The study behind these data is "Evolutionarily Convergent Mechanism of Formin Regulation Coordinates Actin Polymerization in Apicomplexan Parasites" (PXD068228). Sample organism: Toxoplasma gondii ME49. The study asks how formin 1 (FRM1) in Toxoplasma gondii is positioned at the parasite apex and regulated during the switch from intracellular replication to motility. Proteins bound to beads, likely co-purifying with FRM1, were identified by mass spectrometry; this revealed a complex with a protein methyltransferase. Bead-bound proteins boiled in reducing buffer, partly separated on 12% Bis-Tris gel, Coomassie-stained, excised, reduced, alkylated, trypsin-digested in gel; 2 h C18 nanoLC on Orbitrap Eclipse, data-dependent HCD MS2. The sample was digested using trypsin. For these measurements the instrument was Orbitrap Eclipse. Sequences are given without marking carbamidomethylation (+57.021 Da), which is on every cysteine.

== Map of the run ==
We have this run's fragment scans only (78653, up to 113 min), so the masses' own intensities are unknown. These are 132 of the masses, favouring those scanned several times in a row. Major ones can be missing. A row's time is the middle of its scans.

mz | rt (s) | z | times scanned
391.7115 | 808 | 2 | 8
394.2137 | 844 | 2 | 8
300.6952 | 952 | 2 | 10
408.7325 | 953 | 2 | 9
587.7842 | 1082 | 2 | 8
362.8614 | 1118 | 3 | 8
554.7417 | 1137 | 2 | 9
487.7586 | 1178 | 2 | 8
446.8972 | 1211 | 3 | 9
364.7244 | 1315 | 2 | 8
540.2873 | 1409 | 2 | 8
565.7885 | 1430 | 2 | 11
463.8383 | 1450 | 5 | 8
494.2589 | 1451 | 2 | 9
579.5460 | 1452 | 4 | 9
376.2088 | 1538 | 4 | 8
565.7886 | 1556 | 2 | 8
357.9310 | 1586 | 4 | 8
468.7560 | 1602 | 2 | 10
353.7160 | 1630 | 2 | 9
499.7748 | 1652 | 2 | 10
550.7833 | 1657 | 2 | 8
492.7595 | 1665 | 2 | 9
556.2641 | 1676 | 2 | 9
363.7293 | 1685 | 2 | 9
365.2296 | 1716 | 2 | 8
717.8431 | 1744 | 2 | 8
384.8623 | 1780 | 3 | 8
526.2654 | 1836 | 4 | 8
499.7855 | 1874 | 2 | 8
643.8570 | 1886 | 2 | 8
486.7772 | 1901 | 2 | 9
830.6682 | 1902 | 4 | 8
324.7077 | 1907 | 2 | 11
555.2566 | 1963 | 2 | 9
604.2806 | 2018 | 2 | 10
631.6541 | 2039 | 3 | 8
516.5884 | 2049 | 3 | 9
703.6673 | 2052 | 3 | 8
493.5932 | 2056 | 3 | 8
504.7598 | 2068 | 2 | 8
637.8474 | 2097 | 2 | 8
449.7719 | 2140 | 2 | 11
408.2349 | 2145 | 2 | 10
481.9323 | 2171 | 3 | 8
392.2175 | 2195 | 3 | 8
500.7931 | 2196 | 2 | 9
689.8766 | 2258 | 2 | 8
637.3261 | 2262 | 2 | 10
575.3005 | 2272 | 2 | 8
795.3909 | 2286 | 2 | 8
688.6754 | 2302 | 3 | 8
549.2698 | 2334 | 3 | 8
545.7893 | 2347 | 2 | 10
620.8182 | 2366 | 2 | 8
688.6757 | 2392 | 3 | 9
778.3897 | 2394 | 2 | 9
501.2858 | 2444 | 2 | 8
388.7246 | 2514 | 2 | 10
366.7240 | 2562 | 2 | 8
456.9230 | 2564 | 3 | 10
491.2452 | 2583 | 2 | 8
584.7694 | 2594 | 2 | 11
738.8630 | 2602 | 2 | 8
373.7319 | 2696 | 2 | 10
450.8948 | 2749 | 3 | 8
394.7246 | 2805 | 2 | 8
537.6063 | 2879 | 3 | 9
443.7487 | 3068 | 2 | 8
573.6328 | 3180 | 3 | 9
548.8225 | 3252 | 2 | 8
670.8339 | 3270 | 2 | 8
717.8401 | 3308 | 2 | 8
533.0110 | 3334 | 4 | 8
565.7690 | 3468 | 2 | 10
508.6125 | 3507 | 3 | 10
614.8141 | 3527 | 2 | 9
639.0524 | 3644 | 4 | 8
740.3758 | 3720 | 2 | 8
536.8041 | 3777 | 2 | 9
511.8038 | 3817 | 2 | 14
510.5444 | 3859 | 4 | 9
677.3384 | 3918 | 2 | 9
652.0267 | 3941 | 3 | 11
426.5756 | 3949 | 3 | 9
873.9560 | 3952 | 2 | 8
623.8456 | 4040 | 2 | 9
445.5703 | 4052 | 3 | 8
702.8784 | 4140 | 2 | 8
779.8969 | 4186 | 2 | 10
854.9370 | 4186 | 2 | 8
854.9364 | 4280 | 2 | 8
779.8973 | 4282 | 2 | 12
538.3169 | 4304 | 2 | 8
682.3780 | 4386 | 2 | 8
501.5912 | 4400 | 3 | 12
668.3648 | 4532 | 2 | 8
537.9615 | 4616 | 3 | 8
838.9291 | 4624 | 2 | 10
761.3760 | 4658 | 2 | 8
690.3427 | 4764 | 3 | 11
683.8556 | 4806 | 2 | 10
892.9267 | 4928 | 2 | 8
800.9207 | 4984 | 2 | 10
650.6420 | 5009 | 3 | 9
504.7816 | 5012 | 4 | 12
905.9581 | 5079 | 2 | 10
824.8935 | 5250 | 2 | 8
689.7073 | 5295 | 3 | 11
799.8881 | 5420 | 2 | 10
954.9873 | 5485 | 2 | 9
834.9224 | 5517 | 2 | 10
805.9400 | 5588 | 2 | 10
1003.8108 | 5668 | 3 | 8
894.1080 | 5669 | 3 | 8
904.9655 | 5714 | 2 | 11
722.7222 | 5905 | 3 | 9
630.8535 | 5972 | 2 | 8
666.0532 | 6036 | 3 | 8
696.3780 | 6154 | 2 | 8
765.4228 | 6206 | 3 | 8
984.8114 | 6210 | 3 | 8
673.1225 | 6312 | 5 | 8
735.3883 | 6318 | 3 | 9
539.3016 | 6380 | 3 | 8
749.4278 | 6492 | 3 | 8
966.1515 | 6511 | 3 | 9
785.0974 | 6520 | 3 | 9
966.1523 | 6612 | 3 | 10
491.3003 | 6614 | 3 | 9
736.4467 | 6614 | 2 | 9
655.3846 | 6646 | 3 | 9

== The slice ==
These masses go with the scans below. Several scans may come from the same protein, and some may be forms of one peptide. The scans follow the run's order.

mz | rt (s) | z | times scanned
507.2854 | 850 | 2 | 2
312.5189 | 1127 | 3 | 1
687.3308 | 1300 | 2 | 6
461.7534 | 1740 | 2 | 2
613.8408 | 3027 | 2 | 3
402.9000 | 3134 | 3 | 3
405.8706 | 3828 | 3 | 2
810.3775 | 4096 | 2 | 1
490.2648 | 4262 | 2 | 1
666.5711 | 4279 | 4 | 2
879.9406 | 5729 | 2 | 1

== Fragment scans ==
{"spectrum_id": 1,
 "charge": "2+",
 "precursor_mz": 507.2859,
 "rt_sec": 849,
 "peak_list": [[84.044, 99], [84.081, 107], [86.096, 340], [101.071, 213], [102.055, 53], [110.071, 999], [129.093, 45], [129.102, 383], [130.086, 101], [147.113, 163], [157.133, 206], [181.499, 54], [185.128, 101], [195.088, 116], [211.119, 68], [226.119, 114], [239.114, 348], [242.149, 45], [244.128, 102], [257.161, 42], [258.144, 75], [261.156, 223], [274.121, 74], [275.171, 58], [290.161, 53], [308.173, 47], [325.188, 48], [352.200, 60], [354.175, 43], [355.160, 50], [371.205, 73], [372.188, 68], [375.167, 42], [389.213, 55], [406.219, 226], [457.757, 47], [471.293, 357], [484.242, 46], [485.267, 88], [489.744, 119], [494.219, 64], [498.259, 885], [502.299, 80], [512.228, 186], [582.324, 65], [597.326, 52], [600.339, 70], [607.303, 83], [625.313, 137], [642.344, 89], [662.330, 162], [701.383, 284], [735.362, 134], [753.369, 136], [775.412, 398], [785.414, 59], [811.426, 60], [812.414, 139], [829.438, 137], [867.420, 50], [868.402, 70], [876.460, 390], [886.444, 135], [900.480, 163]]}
Fragment assignments: 129.10: y1-H2O, 471.29: y4, 86.10: L/I immonium, 701.38: y6, 406.22: y7-H2O 2+, 101.07: Q immonium, 157.13: a2, 900.48: y8, 147.11: y1, 812.41: y7-NH3, 829.44: y7, 84.08: K-NH3 immonium, 185.13: b2, 130.09: y1-NH3, 84.04: E-H2O immonium, 258.14: y2-NH3, 600.34: y5, 582.32: y5-H2O, 811.43: y7-H2O, 275.17: y2, 102.06: E immonium, 325.19: PVQ internal, 257.16: y2-H2O
Top candidate: LAQTEPVQK, 0.99
Source protein: Uncharacterized protein (TGME49_245640, A0A125YPZ5)
Probably co-isolated: HTLCLQNK (2+, m/z 507.26): 239.11: b2, 261.16: y2, 352.20: b3, 389.21: y3, 502.30: y4, 512.23: b4, 625.31: b5, 662.33: y5, 753.37: b6, 775.41: y6, 867.42: b7, 876.46: y7

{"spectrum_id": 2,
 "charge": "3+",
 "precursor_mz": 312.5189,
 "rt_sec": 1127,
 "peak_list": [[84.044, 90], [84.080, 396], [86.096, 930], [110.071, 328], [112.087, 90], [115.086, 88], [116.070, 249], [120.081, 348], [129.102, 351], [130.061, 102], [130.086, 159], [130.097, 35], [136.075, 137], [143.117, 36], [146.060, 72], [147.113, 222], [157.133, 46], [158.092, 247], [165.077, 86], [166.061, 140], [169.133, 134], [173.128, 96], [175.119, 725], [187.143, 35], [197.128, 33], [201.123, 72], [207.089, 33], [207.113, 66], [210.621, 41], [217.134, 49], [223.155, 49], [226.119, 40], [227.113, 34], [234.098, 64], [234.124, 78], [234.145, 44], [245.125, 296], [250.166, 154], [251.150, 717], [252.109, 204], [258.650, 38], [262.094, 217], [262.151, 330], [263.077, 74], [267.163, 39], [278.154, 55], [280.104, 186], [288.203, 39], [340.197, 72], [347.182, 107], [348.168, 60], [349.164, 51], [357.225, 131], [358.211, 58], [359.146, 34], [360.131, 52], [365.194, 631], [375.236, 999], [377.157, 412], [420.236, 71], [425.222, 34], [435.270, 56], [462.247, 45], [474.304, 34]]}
Fragment assignments: 375.24: y3, 86.10: L/I immonium, 175.12: y1, 251.15: b2, 365.19: b3, 262.15: y2, 110.07: H immonium, 245.13: y2-NH3, 158.09: y1-NH3, 252.11: HN internal, 169.13: PV-CO internal, 357.23: y3-H2O, 347.18: b3-H2O, 173.13: LS-CO internal, 112.09: R-NH3 immonium, 201.12: LS internal, 348.17: b3-NH3, 358.21: y3-NH3, 349.16: HNP internal, 223.16: a2, 462.25: b4, 474.30: y4, 197.13: PV internal
Top candidate: IHNPVLSR, 0.99
Source protein: Uncharacterized protein (TGME49_245640, A0A125YPZ5)

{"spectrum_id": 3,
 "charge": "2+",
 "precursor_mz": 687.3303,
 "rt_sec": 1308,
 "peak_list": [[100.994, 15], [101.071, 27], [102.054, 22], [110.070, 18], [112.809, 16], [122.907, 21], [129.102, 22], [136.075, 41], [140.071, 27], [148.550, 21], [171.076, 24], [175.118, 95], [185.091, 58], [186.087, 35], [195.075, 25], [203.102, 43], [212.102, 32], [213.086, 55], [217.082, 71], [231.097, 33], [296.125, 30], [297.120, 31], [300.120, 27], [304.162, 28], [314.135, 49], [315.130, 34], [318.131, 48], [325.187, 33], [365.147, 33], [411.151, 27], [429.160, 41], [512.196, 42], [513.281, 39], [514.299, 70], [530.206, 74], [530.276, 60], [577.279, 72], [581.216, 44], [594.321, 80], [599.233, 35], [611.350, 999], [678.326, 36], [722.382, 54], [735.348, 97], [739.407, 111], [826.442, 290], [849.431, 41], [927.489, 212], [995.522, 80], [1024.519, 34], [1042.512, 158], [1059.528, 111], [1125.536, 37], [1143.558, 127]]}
Fragment assignments: 611.35: y5, 826.44: y7, 927.49: y8, 1042.51: y9, 1143.56: y10, 739.41: y6, 175.12: y1, 594.32: y5-NH3, 530.21: b5-H2O, 217.08: TD internal, 514.30: y4, 213.09: b2-H2O, 722.38: y6-NH3, 314.14: b3-H2O, 318.13: TTD internal, 203.10: a2, 429.16: b4-H2O, 1125.54: y10-H2O, 678.33: precursor-H2O 2+, 1024.52: y9-H2O, 231.10: b2, 304.16: y2, 300.12: TTD-H2O internal, 101.07: Q immonium, 102.05: a1
Top candidate: ETTDTSQPPLER, 0.99
Source protein: Uncharacterized protein (TGME49_245640, A0A125YPZ5)

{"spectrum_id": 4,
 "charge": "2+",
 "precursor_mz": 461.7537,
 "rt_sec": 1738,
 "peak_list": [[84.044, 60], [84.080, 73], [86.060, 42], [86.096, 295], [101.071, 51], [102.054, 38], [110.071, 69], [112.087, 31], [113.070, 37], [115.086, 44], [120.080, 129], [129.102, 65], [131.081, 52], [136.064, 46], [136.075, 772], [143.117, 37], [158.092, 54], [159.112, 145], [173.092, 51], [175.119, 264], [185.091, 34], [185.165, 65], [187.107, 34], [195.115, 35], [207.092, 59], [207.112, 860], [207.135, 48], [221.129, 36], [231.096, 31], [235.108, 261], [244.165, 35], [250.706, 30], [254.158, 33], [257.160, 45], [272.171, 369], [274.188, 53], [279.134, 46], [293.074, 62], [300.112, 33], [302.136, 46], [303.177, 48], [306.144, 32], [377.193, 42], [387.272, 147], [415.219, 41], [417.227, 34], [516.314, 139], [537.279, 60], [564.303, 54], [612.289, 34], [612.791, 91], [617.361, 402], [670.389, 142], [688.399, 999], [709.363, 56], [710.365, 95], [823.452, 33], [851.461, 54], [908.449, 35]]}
Fragment assignments: 688.40: y6, 207.11: a2, 136.08: Y immonium, 617.36: y5, 86.10: L/I immonium, 175.12: y1, 235.11: b2, 387.27: y3, 670.39: y6-H2O, 516.31: y4, 84.04: E-H2O immonium, 851.46: y7, 158.09: y1-NH3, 274.19: y2, 173.09: AT internal, 302.14: ATE internal, 257.16: y2-NH3, 415.22: ATEI internal, 102.05: E immonium, 417.23: y7-H2O 2+, 306.14: b3, 112.09: R-NH3 immonium, 231.10: TE internal
Top candidate: AYATEIVR, 0.99
Source protein: orotate phosphoribosyltransferase (TGME49_259660, A0A125YGM5)

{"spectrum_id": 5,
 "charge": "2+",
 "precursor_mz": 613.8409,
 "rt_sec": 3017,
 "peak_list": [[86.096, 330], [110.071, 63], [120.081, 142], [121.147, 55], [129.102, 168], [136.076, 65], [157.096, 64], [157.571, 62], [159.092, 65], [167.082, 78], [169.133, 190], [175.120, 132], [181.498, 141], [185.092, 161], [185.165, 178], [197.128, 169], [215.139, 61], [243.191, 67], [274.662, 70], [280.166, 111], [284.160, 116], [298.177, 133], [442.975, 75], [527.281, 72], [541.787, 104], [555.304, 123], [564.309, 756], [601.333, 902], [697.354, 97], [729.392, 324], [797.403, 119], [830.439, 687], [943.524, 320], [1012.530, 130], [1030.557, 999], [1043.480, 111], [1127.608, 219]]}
Fragment assignments: 1030.56: y9, 601.33: y5, 564.31: y10 2+, 830.44: y7, 86.10: L/I immonium, 729.39: y6, 943.52: y8, 1127.61: y10, 169.13: a2, 197.13: b2, 185.09: PS internal, 298.18: PSL internal, 175.12: y1, 555.30: y10-H2O 2+, 284.16: b3, 280.17: PSL-H2O internal, 167.08: PS-H2O internal, 527.28: PSLTQ internal, 157.10: PS-CO internal, 215.14: LT internal
Top candidate: VPSLTQPSLER, 0.99
Source protein: Uncharacterized protein (TGME49_245640, A0A125YPZ5)

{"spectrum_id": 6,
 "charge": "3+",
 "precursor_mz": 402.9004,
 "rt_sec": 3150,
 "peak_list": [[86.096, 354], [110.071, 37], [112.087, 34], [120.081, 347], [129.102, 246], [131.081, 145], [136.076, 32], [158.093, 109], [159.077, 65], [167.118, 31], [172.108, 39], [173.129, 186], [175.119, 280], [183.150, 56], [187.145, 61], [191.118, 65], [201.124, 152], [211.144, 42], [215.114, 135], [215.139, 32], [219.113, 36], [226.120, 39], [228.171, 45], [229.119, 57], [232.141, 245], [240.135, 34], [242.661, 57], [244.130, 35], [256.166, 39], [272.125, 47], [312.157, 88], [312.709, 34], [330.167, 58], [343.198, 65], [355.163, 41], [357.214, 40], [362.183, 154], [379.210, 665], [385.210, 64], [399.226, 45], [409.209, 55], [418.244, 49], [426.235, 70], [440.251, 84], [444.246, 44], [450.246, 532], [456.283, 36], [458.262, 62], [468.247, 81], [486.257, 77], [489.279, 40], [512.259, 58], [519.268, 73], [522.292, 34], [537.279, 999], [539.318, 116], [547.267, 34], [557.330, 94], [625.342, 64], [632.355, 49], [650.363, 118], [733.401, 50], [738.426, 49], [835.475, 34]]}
Fragment assignments: 537.28: y5, 379.21: y3, 450.25: y4, 86.10: L/I immonium, 120.08: F immonium, 175.12: y1, 232.14: y2, 362.18: y3-NH3, 131.08: SA-CO internal, 215.11: y2-NH3, 650.36: y6, 539.32: b5-H2O, 158.09: y1-NH3, 557.33: b5, 312.16: DLT-H2O internal, 519.27: y5-H2O, 343.20: b3, 159.08: SA internal, 191.12: AF-CO internal, 458.26: KDLT internal, 187.15: LT-CO internal, 330.17: DLT internal, 229.12: DL internal, 733.40: y7-H2O, 632.36: y6-H2O, 228.17: b2, 211.14: b2-NH3, 357.21: KDL internal, 219.11: AF internal, 456.28: b4, 244.13: KD internal, 112.09: R-NH3 immonium, 215.14: LT internal
Top candidate: VKDLTLSAFGR, 0.98
Source protein: Adenosylhomocysteinase (TGME49_225050, S8F0L4)
Probably co-isolated: SLVAPLLHAER (3+, m/z 402.57): 201.12: b2, 512.26: y4, 625.34: y5, 738.43: y6, 835.48: y7

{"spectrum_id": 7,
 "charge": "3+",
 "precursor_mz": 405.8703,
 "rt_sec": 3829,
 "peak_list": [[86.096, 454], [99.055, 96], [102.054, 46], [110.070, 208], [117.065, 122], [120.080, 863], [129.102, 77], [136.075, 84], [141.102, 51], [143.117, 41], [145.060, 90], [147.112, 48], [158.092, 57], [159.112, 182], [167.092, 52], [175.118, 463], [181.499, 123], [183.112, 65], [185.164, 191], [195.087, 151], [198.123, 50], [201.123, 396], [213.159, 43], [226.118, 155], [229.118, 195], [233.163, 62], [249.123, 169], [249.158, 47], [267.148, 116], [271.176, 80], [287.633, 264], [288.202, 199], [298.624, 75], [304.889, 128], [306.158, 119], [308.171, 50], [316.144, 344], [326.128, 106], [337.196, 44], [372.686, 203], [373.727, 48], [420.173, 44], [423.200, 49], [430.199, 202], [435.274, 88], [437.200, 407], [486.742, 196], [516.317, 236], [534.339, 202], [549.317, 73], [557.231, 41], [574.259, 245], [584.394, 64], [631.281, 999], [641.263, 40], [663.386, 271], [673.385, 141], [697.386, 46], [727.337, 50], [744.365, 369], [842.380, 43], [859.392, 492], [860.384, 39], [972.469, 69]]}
Fragment assignments: 631.28: y5, 859.39: y7, 175.12: y1, 86.10: L/I immonium, 437.20: y3, 201.12: LD-CO internal, 744.37: y6, 316.14: y5 2+, 287.63: y4 2+, 574.26: y4, 110.07: H immonium, 372.69: y6 2+, 430.20: y7 2+, 486.74: y8 2+, 229.12: LD internal, 185.16: VL-CO internal, 226.12: b3-H2O, 195.09: GH internal, 117.07: a2, 306.16: y2, 326.13: GHM internal, 145.06: b2, 972.47: y8, 158.09: y1-NH3, 167.09: GH-CO internal, 727.34: y6-NH3, 308.17: IGH internal, 423.20: DIGH internal, 420.17: y3-NH3, 213.16: VL internal, 557.23: y4-NH3
Top candidate: GSVLDIGHMMR, 0.99
Source protein: Uncharacterized protein (TGME49_245640, A0A125YPZ5)

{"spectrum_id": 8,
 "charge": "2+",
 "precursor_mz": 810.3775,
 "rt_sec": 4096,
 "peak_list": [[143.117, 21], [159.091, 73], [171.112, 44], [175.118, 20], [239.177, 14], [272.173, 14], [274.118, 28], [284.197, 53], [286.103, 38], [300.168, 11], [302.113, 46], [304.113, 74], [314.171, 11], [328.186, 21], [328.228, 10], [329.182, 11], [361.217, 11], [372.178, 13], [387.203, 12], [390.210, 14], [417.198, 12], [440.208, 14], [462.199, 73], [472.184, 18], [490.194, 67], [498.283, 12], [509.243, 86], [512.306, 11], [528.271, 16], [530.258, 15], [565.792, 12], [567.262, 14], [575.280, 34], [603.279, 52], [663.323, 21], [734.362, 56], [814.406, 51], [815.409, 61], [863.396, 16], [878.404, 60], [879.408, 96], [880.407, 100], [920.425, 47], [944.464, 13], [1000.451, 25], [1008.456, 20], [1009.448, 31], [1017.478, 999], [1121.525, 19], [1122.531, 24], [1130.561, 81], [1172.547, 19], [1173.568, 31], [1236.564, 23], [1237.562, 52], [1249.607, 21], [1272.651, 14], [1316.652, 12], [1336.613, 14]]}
Fragment assignments: 1017.48: y9, 509.24: y9 2+, 1130.56: y10, 304.11: b3, 462.20: a4, 159.09: W immonium, 490.19: b4, 734.36: y6, 603.28: b5, 920.43: y8, 302.11: DW internal, 286.10: b3-H2O, 575.28: a5, 274.12: DW-CO internal, 1000.45: y9-NH3, 663.32: y5, 175.12: y1, 472.18: b4-H2O, 863.40: y7, 390.21: y3, 1316.65: y11, 565.79: y10 2+, 329.18: ISQ internal
Top candidate: STDWLPGEACISQR, 0.99
Source protein: Uncharacterized protein (TGME49_245640, A0A125YPZ5)

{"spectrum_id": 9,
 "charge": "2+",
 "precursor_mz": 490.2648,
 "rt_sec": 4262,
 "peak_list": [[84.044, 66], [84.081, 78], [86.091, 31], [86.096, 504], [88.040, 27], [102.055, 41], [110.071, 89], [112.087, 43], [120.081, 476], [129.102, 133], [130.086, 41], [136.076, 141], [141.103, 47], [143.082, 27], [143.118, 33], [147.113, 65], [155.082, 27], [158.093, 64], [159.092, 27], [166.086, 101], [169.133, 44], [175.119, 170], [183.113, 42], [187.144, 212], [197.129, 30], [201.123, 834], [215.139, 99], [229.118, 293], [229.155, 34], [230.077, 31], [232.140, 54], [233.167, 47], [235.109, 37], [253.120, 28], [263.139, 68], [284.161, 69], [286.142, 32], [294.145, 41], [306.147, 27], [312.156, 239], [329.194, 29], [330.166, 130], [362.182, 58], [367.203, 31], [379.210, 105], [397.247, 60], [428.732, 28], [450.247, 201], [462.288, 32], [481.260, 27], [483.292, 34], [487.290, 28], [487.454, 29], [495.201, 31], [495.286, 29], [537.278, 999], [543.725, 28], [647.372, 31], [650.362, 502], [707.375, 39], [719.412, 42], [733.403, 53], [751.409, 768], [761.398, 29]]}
Against scan 6, the neutral mass is about 227.16 Da lighter. The peaks in common include that scan's y1, y2, y3, y4, y5 and y6. Shifted by that mass: that scan's b4 to 229.12 (b2 here), b5 to 330.17 (b3 here).
Fragment assignments: 537.28: y5, 201.12: a2, 751.41: y7, 86.10: L/I immonium, 650.36: y6, 120.08: F immonium, 229.12: b2, 312.16: b3-H2O, 187.14: LT-CO internal, 450.25: y4, 175.12: y1, 330.17: b3, 379.21: y3, 215.14: LT internal, 158.09: y1-NH3, 362.18: y3-NH3, 232.14: y2, 733.40: y7-H2O, 112.09: R-NH3 immonium, 367.20: y7-H2O 2+, 197.13: LT-H2O internal, 306.15: SAF internal, 88.04: a1, 481.26: precursor-H2O 2+
Top candidate: DLTLSAFGR, 0.99
Source protein: Adenosylhomocysteinase (TGME49_225050, S8F0L4)

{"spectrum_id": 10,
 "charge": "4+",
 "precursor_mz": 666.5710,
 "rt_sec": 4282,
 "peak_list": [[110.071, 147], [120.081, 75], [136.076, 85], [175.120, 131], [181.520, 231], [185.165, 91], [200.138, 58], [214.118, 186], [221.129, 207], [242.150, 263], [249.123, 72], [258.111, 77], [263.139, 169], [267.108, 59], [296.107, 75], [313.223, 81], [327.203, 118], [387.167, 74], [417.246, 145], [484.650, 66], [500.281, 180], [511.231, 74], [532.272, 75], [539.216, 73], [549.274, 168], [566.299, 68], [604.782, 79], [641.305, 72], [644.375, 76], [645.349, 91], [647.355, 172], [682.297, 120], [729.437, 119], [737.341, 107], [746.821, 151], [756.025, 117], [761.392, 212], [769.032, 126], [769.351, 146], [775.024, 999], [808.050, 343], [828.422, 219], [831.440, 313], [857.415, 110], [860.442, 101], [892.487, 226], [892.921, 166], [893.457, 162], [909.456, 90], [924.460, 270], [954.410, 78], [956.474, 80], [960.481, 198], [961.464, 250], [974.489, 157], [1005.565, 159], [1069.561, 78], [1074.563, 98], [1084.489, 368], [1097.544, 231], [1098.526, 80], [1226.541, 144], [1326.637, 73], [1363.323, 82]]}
Fragment assignments: 775.02: y20 3+, 808.05: y21 3+, 831.44: y6, 242.15: b3, 961.46: y15 2+, 1097.54: y8, 960.48: y7, 214.12: VGG internal, 549.27: y8 2+, 892.92: y14 2+, 110.07: H immonium, 417.25: y3, 175.12: y1, 327.20: GLVG internal, 756.03: y19 3+, 857.42: y13 2+, 645.35: y5, 604.78: y9-NH3 2+, 532.27: y4, 1326.64: y10, 641.31: y15 3+, 267.11: EH internal
Top candidate: AGLVGGGTEHACNLTQHEWLDLER, 0.99
Source protein: Uncharacterized protein (TGME49_245640, A0A125YPZ5)

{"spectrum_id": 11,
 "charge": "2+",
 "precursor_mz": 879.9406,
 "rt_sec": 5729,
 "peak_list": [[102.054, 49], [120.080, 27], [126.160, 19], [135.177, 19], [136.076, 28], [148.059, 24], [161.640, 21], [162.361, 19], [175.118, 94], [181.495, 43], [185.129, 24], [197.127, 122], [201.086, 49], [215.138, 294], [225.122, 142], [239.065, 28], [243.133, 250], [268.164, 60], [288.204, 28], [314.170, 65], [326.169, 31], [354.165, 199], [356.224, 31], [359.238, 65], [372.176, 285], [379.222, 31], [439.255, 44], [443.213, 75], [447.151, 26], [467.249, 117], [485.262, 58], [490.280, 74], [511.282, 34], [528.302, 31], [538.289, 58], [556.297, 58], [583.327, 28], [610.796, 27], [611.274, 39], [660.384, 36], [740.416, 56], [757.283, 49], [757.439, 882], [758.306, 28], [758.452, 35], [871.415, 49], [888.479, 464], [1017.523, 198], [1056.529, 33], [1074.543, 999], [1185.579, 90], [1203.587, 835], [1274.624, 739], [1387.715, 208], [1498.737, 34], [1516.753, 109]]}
Fragment assignments: 1074.54: y10, 757.44: y7, 1203.59: y11, 1274.62: y12, 888.48: y8, 215.14: a2, 372.18: b3, 243.13: b2, 1387.72: y13, 354.17: b3-H2O, 1017.52: y9, 225.12: b2-H2O, 467.25: b4-H2O, 1516.75: y14, 175.12: y1, 1185.58: y11-H2O, 443.21: ELAE internal, 490.28: y4, 359.24: y3, 314.17: ELA internal, 268.16: PGL internal, 556.30: b5, 538.29: b5-H2O, 485.26: b4, 740.42: y7-NH3, 871.42: b8, 102.05: a1, 201.09: AE internal, 660.38: y6, 1498.74: y14-H2O, 1056.53: y10-H2O, 528.30: a5, 583.33: PGLMAL internal, 288.20: y2, 447.15: EGEM internal, 185.13: LA internal
Top candidate: EIELAEGEMPGLMALR, 0.99
Source protein: Adenosylhomocysteinase (TGME49_225050, S8F0L4)

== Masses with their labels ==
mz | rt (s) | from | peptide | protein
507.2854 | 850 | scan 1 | LAQTEPVQK | Uncharacterized protein (A0A125YPZ5)
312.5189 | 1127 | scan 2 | IHNPVLSR | Uncharacterized protein (A0A125YPZ5)
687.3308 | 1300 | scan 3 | ETTDTSQPPLER | Uncharacterized protein (A0A125YPZ5)
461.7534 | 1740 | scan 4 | AYATEIVR | orotate phosphoribosyltransferase (A0A125YGM5)
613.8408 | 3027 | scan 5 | VPSLTQPSLER | Uncharacterized protein (A0A125YPZ5)
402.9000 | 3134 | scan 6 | VKDLTLSAFGR | Adenosylhomocysteinase (S8F0L4)
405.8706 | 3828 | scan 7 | GSVLDIGHMMR | Uncharacterized protein (A0A125YPZ5)
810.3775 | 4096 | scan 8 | STDWLPGEACISQR | Uncharacterized protein (A0A125YPZ5)
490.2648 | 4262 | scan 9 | DLTLSAFGR | Adenosylhomocysteinase (S8F0L4)
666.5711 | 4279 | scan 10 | AGLVGGGTEHACNLTQHEWLDLER | Uncharacterized protein (A0A125YPZ5)
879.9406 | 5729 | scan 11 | EIELAEGEMPGLMALR | Adenosylhomocysteinase (S8F0L4)

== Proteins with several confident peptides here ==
- Scans 1, 2, 3, 5, 7, 8 and 10: 7 peptides of Uncharacterized protein (TGME49_245640, A0A125YPZ5). These scans cover residues 54-64, 162-173, 179-187, 247-254, 283-296, 354-377 and 403-413 of its 416 residues.
- Scans 6, 9 and 11: 3 peptides of Adenosylhomocysteinase (TGME49_225050, S8F0L4). These scans cover residues 118-128 and 130-145 of its 588 residues.